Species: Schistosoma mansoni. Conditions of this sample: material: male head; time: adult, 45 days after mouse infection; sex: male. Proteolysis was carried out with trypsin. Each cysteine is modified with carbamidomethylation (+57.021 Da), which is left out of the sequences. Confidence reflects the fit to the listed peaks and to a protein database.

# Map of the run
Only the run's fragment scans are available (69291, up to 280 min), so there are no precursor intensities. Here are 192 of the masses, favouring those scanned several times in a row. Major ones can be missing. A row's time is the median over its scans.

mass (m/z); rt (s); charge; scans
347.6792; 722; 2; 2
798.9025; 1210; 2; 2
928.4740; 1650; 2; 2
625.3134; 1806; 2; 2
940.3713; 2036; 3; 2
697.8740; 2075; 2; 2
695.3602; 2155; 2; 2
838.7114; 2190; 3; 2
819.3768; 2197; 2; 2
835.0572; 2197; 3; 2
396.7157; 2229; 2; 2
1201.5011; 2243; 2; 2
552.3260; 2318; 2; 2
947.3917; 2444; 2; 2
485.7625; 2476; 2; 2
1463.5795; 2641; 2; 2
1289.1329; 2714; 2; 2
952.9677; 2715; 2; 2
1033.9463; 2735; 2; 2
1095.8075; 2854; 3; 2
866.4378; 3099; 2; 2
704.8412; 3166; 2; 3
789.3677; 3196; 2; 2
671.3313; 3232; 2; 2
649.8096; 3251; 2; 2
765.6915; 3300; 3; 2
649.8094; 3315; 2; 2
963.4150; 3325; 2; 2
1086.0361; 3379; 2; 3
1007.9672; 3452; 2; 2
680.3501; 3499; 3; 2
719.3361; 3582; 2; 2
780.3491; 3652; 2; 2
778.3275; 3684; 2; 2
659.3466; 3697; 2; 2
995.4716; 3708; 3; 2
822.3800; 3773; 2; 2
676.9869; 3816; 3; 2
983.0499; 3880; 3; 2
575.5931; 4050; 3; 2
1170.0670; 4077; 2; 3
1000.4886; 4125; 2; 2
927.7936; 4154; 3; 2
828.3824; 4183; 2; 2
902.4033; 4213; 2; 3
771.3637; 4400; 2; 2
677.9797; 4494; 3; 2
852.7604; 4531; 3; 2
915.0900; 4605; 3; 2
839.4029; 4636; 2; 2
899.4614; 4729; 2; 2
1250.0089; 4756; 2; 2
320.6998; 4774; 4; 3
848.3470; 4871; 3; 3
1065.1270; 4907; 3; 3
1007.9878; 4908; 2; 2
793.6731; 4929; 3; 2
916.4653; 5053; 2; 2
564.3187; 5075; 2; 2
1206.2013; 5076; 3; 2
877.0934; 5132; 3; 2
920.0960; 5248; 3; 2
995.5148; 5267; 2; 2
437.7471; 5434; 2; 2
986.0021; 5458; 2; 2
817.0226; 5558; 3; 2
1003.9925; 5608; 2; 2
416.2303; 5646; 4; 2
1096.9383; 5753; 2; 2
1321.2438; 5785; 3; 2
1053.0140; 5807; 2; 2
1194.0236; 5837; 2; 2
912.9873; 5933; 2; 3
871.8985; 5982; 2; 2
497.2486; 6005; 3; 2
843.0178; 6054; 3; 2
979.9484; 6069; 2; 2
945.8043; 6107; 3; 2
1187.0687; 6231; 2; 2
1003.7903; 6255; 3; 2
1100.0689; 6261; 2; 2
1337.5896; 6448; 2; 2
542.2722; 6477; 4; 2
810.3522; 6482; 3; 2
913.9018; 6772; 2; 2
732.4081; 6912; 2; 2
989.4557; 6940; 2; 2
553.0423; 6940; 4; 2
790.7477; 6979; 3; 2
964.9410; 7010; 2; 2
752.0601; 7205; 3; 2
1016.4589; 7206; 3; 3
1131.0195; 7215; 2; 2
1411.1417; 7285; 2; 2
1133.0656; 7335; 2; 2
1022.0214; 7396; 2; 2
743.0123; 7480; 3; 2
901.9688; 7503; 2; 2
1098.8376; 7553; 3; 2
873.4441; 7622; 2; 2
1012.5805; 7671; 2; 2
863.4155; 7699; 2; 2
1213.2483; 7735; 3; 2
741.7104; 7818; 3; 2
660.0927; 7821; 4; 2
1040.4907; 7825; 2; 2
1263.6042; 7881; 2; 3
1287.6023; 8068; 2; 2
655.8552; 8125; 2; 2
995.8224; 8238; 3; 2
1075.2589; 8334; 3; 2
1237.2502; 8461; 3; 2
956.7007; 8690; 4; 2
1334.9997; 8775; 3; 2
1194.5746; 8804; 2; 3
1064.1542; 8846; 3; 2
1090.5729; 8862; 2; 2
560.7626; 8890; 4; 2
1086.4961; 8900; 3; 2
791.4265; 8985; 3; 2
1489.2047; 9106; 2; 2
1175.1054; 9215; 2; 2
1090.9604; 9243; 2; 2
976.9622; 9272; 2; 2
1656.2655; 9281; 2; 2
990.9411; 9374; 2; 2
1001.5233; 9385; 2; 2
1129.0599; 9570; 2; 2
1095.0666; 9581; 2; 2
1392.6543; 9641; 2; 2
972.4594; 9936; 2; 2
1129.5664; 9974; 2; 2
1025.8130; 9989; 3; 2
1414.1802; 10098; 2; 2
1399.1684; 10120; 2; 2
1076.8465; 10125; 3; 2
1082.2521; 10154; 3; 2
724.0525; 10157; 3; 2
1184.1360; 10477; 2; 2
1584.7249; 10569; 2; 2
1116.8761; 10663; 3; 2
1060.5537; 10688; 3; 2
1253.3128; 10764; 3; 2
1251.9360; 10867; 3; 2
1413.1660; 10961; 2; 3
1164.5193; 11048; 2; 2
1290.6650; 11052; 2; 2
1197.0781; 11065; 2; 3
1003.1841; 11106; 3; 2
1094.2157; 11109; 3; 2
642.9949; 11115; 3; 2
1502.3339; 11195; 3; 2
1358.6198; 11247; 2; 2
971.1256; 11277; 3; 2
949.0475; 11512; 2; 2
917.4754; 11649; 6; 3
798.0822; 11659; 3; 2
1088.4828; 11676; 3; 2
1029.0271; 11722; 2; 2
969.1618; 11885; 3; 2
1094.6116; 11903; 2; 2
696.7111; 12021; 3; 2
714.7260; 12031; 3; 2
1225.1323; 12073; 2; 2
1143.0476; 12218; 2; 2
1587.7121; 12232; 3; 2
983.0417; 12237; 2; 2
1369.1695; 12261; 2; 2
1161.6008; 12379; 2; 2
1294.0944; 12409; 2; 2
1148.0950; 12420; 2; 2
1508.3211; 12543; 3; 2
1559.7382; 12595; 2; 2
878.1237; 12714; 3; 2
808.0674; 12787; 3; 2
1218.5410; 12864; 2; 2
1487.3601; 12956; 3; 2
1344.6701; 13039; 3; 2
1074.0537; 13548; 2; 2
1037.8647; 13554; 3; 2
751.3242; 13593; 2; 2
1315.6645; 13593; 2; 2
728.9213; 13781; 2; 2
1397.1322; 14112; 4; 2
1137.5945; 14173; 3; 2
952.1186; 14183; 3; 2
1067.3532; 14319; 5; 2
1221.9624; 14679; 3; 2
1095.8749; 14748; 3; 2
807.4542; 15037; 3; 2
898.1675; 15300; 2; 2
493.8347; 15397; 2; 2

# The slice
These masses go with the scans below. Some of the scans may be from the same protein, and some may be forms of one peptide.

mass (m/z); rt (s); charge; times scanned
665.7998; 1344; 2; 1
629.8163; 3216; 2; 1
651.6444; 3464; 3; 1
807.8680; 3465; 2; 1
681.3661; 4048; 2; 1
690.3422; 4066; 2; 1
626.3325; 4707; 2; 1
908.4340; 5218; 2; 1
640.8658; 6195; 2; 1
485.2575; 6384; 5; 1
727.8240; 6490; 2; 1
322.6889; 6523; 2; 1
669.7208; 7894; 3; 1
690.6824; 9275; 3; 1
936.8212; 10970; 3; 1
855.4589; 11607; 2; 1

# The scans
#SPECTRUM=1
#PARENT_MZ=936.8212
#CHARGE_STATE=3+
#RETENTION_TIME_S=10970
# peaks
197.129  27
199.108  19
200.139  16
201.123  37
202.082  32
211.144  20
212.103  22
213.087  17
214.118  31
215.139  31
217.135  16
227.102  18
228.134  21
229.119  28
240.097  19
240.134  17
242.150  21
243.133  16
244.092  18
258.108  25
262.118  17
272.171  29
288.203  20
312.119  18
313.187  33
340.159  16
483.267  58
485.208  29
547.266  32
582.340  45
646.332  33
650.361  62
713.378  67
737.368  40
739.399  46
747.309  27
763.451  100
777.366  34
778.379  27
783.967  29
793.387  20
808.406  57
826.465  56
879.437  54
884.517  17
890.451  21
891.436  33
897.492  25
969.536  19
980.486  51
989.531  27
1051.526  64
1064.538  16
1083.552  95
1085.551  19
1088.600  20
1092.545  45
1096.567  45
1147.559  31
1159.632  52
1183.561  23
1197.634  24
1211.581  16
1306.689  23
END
Fragment annotation:
| m/z | ion |
|---|---|
| 214.12 | b_2 |
| 228.13 | internal-VGA |
| 258.11 | internal-DAA |
| 272.17 | y_2 |
| 313.19 | b_3 |
| 483.27 | y_5-CH4SO |
| 547.27 | y_5 |
| 646.33 | y_6 |
| 650.36 | b_6 |
| 713.38 | y_7-CH4SO |
| 763.45 | b_7 |
| 777.37 | y_7 |
| 890.45 | y_8 |
| 897.49 | y_9-CH4SO |
| 989.53 | b_9 |
| 1083.55 | y_11-CH4SO |
| 1088.60 | b_10 |
| 1147.56 | y_11 |
| 1159.63 | b_11 |
Possible sequences: {"NVVVTHIPEVAFNQIDAALMVGAM[Oxidation]PR": "99%"}
Protein: Malate dehydrogenase (G4V7Z7)

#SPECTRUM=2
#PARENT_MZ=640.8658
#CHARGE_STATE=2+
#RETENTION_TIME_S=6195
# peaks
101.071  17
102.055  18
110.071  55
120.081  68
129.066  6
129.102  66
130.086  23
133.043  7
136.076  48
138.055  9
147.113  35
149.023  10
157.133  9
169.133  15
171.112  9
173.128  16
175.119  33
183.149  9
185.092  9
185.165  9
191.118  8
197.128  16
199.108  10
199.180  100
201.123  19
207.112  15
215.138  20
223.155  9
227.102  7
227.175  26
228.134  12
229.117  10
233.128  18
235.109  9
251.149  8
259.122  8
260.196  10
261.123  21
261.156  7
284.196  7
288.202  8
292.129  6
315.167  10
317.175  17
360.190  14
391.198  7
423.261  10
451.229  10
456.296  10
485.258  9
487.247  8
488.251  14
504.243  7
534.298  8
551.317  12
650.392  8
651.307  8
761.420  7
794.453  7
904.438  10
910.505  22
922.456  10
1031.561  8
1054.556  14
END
Fragment annotation:
| m/z | ion |
|---|---|
| 101.07 | imm(Q) |
| 129.10 | y_1-H2O |
| 130.09 | y_1-NH3 |
| 136.08 | imm(Y) |
| 147.11 | y_1 |
| 199.18 | a_2 |
| 227.18 | b_2 |
| 260.20 | y_2 |
| 284.20 | b_3 |
| 360.19 | internal-PYV |
| 391.20 | internal-YVQ |
| 423.26 | y_3 |
| 488.25 | internal-PYVQ |
| 534.30 | y_4-NH3 |
| 551.32 | y_4 |
| 650.39 | y_5 |
| 910.51 | y_7 |
| 1054.56 | y_9 |
Possible sequences: {"IIGSPYVQYIK": "99%"}
Protein: MICOS complex subunit MIC60 (A0A3Q0KGG3)

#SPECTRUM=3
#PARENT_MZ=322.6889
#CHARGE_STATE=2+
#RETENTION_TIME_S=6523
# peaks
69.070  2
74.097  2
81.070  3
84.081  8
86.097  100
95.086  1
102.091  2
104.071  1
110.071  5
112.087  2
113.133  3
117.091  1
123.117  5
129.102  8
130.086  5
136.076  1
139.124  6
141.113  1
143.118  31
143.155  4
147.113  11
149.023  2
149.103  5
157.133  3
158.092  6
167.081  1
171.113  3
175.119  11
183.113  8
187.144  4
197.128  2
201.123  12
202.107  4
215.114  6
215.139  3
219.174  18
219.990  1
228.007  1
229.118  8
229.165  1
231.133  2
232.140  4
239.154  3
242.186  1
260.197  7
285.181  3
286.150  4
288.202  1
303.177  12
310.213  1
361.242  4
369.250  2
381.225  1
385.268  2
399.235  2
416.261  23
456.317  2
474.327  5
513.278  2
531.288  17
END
Fragment annotation: none
Possible sequences: no peptide assigned

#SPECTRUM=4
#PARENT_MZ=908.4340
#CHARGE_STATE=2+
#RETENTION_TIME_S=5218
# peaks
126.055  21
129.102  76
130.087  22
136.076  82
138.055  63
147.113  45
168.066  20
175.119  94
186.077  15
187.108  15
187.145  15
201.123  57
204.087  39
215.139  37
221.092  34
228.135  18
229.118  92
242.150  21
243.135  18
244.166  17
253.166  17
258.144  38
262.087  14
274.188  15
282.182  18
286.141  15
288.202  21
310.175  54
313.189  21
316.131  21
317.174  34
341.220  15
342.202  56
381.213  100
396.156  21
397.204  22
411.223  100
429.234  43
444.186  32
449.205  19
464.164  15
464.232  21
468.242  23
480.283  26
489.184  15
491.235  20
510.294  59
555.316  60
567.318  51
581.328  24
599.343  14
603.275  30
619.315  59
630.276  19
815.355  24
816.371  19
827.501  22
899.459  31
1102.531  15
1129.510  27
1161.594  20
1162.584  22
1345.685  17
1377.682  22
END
Fragment annotation:
| m/z | ion |
|---|---|
| 129.10 | y_1-H2O |
| 130.09 | y_1-NH3 |
| 136.08 | imm(Y) |
| 147.11 | y_1 |
| 221.09 | b_2 |
| 258.14 | y_2-H2O |
| 449.21 | b_4 |
| 555.32 | y_5-CH4SO |
| 619.32 | y_5 |
Possible sequences: {"YGVEYIQTNEPM[Oxidation]VEK": "90%"}
Protein: pyrroline-5-carboxylate reductase (G4V8Z5)

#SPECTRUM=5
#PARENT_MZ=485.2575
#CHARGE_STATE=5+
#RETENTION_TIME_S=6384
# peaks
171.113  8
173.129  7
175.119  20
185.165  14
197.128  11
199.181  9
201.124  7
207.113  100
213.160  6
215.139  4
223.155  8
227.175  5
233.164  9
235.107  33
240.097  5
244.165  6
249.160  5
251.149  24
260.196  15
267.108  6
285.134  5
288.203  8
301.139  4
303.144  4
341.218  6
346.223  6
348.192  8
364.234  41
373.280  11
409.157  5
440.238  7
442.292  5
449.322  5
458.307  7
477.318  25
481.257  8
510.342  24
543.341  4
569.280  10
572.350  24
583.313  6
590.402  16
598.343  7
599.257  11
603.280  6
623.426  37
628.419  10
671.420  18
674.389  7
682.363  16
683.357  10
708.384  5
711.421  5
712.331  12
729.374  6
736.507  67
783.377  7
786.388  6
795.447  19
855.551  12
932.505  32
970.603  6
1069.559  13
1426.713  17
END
Fragment annotation:
| m/z | ion |
|---|---|
| 175.12 | y_1 |
| 185.17 | a_2 |
| 213.16 | b_2 |
| 341.22 | b_3 |
| 440.24 | y_3 |
| 569.28 | y_4 |
| 583.31 | y_9-NH3++ |
| 682.36 | y_5 |
| 795.45 | y_6 |
| 932.51 | y_7 |
| 1069.56 | y_8 |
| 1426.71 | y_11 |
Possible sequences: {"IVQQASQQLDELHHIIEQHR": "99%"}
Protein: MICOS complex subunit MIC60 (A0A3Q0KGG3)

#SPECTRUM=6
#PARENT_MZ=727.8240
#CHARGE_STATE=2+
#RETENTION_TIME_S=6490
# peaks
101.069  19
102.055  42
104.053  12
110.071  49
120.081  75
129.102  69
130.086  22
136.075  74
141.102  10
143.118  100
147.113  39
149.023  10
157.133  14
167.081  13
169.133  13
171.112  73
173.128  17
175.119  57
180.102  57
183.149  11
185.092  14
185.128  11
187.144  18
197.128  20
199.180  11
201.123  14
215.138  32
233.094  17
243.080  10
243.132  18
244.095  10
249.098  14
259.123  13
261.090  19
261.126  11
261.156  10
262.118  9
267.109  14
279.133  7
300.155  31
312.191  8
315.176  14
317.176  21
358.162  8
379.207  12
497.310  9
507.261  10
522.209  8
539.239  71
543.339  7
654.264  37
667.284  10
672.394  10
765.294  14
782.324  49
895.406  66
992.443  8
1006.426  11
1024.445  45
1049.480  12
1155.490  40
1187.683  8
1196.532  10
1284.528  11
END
Fragment annotation:
| m/z | ion |
|---|---|
| 101.07 | imm(Q) |
| 102.06 | imm(E) |
| 104.05 | imm(M) |
| 120.08 | imm(F) |
| 143.12 | a_2 |
| 171.11 | b_2 |
| 175.12 | y_1 |
| 215.14 | internal-LE-CO |
| 233.09 | internal-EM-CO |
| 243.08 | internal-EM-H2O |
| 243.13 | internal-LE |
| 261.09 | internal-EM |
| 300.16 | b_3 |
| 379.21 | y_3 |
| 522.21 | y_4-NH3 |
| 539.24 | y_4 |
| 654.26 | y_5 |
| 765.29 | y_6-NH3 |
| 782.32 | y_6 |
| 895.41 | y_7 |
| 1024.45 | y_8 |
| 1155.49 | y_9 |
| 1284.53 | y_10 |
Possible sequences: {"GLEMELQDCGFR": "99%"}
Protein: Malate dehydrogenase (G4V7Z7)

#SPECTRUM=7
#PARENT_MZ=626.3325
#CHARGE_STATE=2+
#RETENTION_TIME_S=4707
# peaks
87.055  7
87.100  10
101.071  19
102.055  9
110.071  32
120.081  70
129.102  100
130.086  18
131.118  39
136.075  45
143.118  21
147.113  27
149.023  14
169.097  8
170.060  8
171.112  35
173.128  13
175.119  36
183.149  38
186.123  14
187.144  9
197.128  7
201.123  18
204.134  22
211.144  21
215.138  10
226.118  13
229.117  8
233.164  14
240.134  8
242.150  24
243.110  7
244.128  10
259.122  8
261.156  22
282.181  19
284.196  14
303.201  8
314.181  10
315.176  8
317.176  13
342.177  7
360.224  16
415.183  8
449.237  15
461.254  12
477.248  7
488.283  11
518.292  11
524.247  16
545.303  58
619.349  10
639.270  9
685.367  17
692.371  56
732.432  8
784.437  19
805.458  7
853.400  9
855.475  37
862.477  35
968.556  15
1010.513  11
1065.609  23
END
Fragment annotation:
| m/z | ion |
|---|---|
| 87.06 | imm(N) |
| 101.07 | imm(Q) |
| 129.10 | y_1-H2O |
| 130.09 | y_1-NH3 |
| 136.08 | imm(Y) |
| 147.11 | y_1 |
| 242.15 | b_2 |
| 244.13 | y_2-NH3 |
| 261.16 | y_2 |
| 518.29 | y_5 |
| 732.43 | y_7 |
| 1010.51 | y_9 |
Possible sequences: {"LQYDLTGSINK": "90%"}
Protein: MICOS complex subunit MIC60 (A0A3Q0KGG3)

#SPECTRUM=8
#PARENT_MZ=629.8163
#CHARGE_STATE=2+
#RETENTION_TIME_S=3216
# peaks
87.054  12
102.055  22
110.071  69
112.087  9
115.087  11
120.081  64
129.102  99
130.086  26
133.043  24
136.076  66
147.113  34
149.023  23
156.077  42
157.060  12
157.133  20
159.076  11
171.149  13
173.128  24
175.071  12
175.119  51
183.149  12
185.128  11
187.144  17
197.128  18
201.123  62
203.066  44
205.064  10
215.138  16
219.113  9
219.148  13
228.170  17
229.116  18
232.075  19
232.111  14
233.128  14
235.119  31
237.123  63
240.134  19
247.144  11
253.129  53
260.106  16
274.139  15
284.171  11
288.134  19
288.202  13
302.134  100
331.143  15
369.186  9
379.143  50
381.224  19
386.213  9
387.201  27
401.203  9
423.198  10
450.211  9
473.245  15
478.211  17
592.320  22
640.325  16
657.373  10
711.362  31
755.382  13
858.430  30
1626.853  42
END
Fragment annotation:
| m/z | ion |
|---|---|
| 110.07 | imm(H) |
| 120.08 | imm(F) |
| 133.04 | imm(C(cam)) |
| 156.08 | y_1 |
| 175.07 | a_2 |
| 203.07 | b_2 |
| 235.12 | y_2-H2O |
| 253.13 | y_2 |
| 274.14 | a_3 |
| 302.13 | b_3 |
| 331.14 | internal-ACV |
| 379.14 | internal-FAC |
| 381.22 | y_3 |
| 401.20 | b_4 |
| 478.21 | internal-VFAC |
| 640.33 | y_5 |
| 711.36 | y_6 |
| 858.43 | y_7 |
Possible sequences: {"SDVVFACVKPH": "99%"}
Protein: pyrroline-5-carboxylate reductase (G4V8Z5)

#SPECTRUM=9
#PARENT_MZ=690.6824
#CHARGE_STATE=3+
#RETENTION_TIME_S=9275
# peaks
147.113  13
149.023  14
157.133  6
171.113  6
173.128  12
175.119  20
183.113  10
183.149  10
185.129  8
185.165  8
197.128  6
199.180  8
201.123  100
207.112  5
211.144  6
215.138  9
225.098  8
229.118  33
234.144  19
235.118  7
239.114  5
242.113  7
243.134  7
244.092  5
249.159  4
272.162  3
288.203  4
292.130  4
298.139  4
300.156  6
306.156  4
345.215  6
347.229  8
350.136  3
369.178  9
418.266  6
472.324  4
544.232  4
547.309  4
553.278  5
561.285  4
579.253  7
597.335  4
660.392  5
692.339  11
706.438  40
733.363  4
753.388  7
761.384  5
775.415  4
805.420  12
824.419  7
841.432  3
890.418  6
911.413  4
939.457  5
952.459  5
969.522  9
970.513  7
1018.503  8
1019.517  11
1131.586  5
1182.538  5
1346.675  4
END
Fragment annotation:
| m/z | ion |
|---|---|
| 147.11 | y_1 |
| 157.13 | internal-LA-CO |
| 185.13 | internal-LA |
| 201.12 | a_2 |
| 215.14 | internal-LE-CO |
| 225.10 | internal-SH |
| 229.12 | b_2 |
| 234.14 | y_2 |
| 239.11 | internal-HT |
| 243.13 | internal-LE |
| 244.09 | internal-QD |
| 272.16 | a_3 |
| 300.16 | b_3 |
| 347.23 | y_3 |
| 369.18 | b_4-H2O |
| 418.27 | y_4 |
| 547.31 | y_5 |
| 660.39 | y_6 |
| 733.36 | y_13-H2O++ |
| 775.42 | y_7 |
| 939.46 | b_9 |
| 1018.50 | y_9 |
| 1131.59 | y_10 |
| 1346.68 | y_12 |
Possible sequences: {"DLASLSHTNLQDDLEALSK": "99%"}
Protein: MICOS complex subunit MIC60 (A0A3Q0KGG3)

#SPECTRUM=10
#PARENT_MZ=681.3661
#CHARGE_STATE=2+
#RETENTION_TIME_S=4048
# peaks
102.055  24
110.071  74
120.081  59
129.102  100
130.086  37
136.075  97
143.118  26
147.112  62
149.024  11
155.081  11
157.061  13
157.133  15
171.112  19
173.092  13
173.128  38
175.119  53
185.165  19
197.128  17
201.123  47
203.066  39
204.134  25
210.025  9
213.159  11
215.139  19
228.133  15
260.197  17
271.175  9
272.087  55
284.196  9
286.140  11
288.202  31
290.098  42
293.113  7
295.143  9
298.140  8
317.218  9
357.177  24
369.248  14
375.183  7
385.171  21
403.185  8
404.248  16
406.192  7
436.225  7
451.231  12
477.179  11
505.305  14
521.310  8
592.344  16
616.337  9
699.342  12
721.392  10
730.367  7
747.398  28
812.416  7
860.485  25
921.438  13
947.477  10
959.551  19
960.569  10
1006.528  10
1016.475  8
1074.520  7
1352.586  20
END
Fragment annotation:
| m/z | ion |
|---|---|
| 129.10 | y_1-H2O |
| 130.09 | y_1-NH3 |
| 147.11 | y_1 |
| 203.07 | b_2 |
| 260.20 | y_2 |
| 272.09 | b_3-H2O |
| 290.10 | b_3 |
| 385.17 | b_4-H2O |
| 403.19 | b_4 |
| 404.25 | y_4 |
| 730.37 | y_7-NH3 |
| 747.40 | y_7 |
| 860.49 | y_8 |
| 959.55 | y_9 |
Possible sequences: {"SDSIVLNQTGSLK": "99%"}
Protein: MICOS complex subunit MIC60 (A0A3Q0KGG3)

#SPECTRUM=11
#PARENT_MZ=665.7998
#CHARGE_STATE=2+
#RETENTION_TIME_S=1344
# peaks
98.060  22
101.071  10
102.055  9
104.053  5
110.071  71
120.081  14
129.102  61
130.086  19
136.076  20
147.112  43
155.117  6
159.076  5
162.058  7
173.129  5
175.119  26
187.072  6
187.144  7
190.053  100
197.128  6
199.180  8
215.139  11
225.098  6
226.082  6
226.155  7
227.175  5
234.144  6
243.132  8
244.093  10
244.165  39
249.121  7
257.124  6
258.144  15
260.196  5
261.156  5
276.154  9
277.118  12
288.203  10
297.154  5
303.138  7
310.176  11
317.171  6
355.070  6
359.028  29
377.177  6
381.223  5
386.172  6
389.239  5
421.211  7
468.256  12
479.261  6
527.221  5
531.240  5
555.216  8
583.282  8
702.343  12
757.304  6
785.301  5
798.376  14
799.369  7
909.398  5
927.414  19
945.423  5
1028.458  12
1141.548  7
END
Fragment annotation:
| m/z | ion |
|---|---|
| 102.06 | imm(E) |
| 104.05 | imm(M) |
| 110.07 | imm(H) |
| 120.08 | imm(F) |
| 129.10 | y_1-H2O |
| 130.09 | y_1-NH3 |
| 147.11 | y_1 |
| 162.06 | a_1 |
| 190.05 | b_1 |
| 226.16 | y_2-H2O |
| 244.17 | y_2 |
| 381.22 | y_3 |
| 1141.55 | y_9 |
Possible sequences: {"[Acetyl]-M[Oxidation]NELCPFHPK": "35%"}
Protein: C2H2-type domain-containing protein (A0A5K4FCZ4), if the peptide is right

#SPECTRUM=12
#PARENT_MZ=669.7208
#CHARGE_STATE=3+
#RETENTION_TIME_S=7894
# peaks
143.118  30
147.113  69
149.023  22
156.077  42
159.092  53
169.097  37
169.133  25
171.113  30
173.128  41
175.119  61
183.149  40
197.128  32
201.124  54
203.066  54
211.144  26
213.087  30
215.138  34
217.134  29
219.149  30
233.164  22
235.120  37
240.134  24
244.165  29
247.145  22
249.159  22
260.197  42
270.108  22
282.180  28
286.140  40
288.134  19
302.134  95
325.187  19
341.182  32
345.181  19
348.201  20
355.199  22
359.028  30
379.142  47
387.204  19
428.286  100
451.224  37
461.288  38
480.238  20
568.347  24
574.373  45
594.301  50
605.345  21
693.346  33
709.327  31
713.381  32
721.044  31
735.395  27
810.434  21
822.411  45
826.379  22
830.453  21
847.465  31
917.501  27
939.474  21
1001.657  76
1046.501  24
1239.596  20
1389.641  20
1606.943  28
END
Compared with scan 8, the neutral mass is about 748.52 Da heavier. Recurring here: scan 8's b_2 and b_3. Shifted by that mass: scan 8's y_2 to 1001.66 (y_9 here), y_7 to 1606.94 (y_14 here).
Fragment annotation:
| m/z | ion |
|---|---|
| 147.11 | y_1 |
| 203.07 | b_2 |
| 260.20 | y_2 |
| 282.18 | internal-LPA |
| 302.13 | b_3 |
| 348.20 | internal-PHI |
| 379.14 | internal-FAC |
| 428.29 | y_4 |
| 461.29 | internal-PHIL |
| 574.37 | internal-PHILL |
| 830.45 | b_15-NH3++ |
| 1001.66 | y_9 |
| 1606.94 | y_14 |
Possible sequences: {"SDVVFACVKPHILLPALK": "90%"}
Protein: pyrroline-5-carboxylate reductase (G4V8Z5)

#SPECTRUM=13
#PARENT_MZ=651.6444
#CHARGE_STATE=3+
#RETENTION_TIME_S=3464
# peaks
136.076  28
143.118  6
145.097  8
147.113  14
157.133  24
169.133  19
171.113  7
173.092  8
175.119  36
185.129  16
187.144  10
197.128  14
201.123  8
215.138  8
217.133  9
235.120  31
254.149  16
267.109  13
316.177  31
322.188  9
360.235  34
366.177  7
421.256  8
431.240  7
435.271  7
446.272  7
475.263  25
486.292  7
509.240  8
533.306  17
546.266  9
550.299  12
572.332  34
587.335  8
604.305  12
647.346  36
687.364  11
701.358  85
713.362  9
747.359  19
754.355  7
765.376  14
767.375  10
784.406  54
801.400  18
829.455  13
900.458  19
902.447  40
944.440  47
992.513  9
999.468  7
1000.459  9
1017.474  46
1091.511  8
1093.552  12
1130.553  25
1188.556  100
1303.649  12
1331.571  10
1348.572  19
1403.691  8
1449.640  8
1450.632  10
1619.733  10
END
Fragment annotation:
| m/z | ion |
|---|---|
| 143.12 | internal-GI-CO |
| 169.13 | internal-PV-CO |
| 171.11 | internal-GI |
| 175.12 | y_1 |
| 187.14 | internal-IT-CO |
| 197.13 | internal-PV |
| 215.14 | internal-IT |
| 235.12 | b_2 |
| 254.15 | internal-PVG |
| 316.18 | b_3-H2O |
| 446.27 | y_4 |
| 486.29 | b_5-H2O |
| 533.31 | y_5 |
| 546.27 | y_9++ |
| 587.34 | b_6-H2O |
| 647.35 | y_6 |
| 747.36 | b_7-H2O |
| 765.38 | b_7 |
| 767.38 | y_7-NH3 |
| 784.41 | y_7 |
| 944.44 | y_8 |
| 1091.51 | y_9 |
| 1188.56 | y_10 |
| 1331.57 | y_11-NH3 |
| 1348.57 | y_11 |
| 1449.64 | y_12 |
| 1450.63 | y_12 13C |
| 1619.73 | y_14 |
Possible sequences: {"HPVGITCPFCHNSGITR": "99%"}
Protein: LITAF domain-containing protein (G4VQL3)
Likely interfering peptide: ALVHEYFTYKPEDGKR (3+, m/z 651.67): b_2 185.13, y_3 360.24, b_4 421.26, y_4 475.26, b_5 550.30, y_5 604.31, y_6 701.36, b_6 713.36, y_7 829.46, y_8 992.51, y_11 1403.69

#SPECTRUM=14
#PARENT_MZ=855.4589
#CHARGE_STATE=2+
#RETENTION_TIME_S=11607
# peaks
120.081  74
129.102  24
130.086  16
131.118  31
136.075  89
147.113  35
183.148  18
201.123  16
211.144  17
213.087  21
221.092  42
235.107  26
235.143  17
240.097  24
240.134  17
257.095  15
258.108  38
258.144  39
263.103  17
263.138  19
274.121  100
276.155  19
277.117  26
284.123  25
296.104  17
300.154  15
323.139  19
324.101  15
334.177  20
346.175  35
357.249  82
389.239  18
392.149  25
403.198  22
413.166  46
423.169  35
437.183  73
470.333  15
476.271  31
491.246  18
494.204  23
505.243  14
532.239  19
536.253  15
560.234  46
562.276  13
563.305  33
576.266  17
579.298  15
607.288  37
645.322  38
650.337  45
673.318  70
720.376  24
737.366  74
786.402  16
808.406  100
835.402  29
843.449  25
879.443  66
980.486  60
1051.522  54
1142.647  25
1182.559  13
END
Fragment annotation:
| m/z | ion |
|---|---|
| 120.08 | imm(F) |
| 129.10 | y_1-H2O |
| 130.09 | y_1-NH3 |
| 136.08 | imm(Y) |
| 147.11 | y_1 |
| 221.09 | b_2 |
| 240.13 | internal-GLS-H2O |
| 258.14 | internal-GLS |
| 284.12 | internal-PDA |
| 334.18 | b_3 |
| 357.25 | y_3 |
| 403.20 | b_4-H2O |
| 413.17 | internal-PDAE |
| 470.33 | y_4 |
| 560.23 | internal-PDAEF |
| 673.32 | internal-PDAEFL |
| 1142.65 | y_10 |
Possible sequences: {"YGLSFPDAEFLIPLK": "90%"}
Protein: pyrroline-5-carboxylate reductase (G4V8Z5)
Likely interfering peptide: LCYVALDFEQEM[Oxidation]ATAASSSSLEK (3+, m/z 856.06): b_2 274.12, y_2 276.16, y_3 389.24, b_3 437.18, y_4 476.27, b_4 536.25, y_5 563.31, b_5 607.29, y_6 650.34, b_6 720.38, y_7 737.37, y_8 808.41, b_7 835.40, y_9 879.44, y_10 980.49, y_11 1051.52

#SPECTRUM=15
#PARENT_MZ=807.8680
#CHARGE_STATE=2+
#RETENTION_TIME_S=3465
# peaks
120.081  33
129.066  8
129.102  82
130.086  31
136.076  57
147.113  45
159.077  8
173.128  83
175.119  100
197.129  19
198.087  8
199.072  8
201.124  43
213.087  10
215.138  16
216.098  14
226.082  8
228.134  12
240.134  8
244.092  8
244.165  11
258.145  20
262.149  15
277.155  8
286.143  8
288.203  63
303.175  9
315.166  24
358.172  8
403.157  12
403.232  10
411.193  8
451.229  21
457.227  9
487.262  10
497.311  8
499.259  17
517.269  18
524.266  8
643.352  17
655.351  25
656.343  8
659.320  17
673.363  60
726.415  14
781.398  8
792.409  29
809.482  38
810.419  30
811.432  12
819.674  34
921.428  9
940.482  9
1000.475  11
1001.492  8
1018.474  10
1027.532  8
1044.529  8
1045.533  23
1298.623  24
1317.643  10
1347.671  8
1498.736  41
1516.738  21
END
Fragment annotation: none
Possible sequences: unassigned

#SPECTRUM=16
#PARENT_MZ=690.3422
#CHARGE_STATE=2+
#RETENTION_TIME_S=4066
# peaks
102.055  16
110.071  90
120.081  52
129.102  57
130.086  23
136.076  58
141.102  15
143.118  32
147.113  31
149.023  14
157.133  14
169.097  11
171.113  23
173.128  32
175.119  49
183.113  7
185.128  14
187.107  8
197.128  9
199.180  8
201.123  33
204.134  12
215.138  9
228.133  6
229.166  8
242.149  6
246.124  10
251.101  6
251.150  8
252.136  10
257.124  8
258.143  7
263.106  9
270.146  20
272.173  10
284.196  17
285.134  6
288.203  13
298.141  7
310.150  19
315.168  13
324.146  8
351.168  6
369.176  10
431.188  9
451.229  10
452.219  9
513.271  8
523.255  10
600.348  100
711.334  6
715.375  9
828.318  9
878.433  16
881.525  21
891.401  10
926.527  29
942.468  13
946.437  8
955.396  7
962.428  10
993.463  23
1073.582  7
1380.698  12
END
Fragment annotation:
| m/z | ion |
|---|---|
| 136.08 | imm(Y) |
| 169.10 | b_2-H2O |
| 175.12 | y_1 |
| 187.11 | b_2 |
| 258.14 | internal-ASV |
| 270.15 | b_3-H2O |
| 600.35 | y_6 |
| 715.38 | y_7 |
| 878.43 | y_8 |
| 993.46 | y_9 |
Possible sequences: {"VSTVDYDPASVAR": "99%"}
Protein: Multifunctional methyltransferase subunit TRM112-like protein (G4VGT9)

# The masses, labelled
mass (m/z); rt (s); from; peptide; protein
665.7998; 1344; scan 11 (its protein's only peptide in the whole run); [Acetyl]-M[Oxidation]NELCPFHPK (only a guess); C2H2-type domain-containing protein (A0A5K4FCZ4), if the peptide is right (rests on one peptide)
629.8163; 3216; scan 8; SDVVFACVKPH; pyrroline-5-carboxylate reductase (G4V8Z5)
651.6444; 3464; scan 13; HPVGITCPFCHNSGITR; LITAF domain-containing protein (G4VQL3)
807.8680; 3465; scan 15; unlabelled; -
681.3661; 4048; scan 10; SDSIVLNQTGSLK; MICOS complex subunit MIC60 (A0A3Q0KGG3)
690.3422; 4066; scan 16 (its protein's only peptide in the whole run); VSTVDYDPASVAR; Multifunctional methyltransferase subunit TRM112-like protein (G4VGT9) (rests on one peptide)
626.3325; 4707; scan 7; LQYDLTGSINK; MICOS complex subunit MIC60 (A0A3Q0KGG3)
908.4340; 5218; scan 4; YGVEYIQTNEPM[Oxidation]VEK; pyrroline-5-carboxylate reductase (G4V8Z5)
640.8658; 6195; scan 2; IIGSPYVQYIK; MICOS complex subunit MIC60 (A0A3Q0KGG3)
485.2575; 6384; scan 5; IVQQASQQLDELHHIIEQHR; MICOS complex subunit MIC60 (A0A3Q0KGG3)
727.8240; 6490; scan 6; GLEMELQDCGFR; Malate dehydrogenase (G4V7Z7)
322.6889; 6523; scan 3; unlabelled; -
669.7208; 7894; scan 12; SDVVFACVKPHILLPALK; pyrroline-5-carboxylate reductase (G4V8Z5)
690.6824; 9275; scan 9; DLASLSHTNLQDDLEALSK; MICOS complex subunit MIC60 (A0A3Q0KGG3)
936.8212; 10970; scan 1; NVVVTHIPEVAFNQIDAALMVGAM[Oxidation]PR; Malate dehydrogenase (G4V7Z7)
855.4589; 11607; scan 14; YGLSFPDAEFLIPLK; pyrroline-5-carboxylate reductase (G4V8Z5)

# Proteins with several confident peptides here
- Scans 1 and 6: 2 peptides of Malate dehydrogenase (G4V7Z7). These scans cover residues 52-63 and 67-92 of its 329 residues.
- Scans 2, 5, 7, 9 and 10: 5 peptides of MICOS complex subunit MIC60 (A0A3Q0KGG3). These scans cover residues 248-267, 288-298, 314-332, 531-543 and 638-648 of its 746 residues.
- Scans 4, 8, 12 and 14: 4 peptides of pyrroline-5-carboxylate reductase (G4V8Z5). These scans cover residues 72-86 and 92-124 of its 313 residues.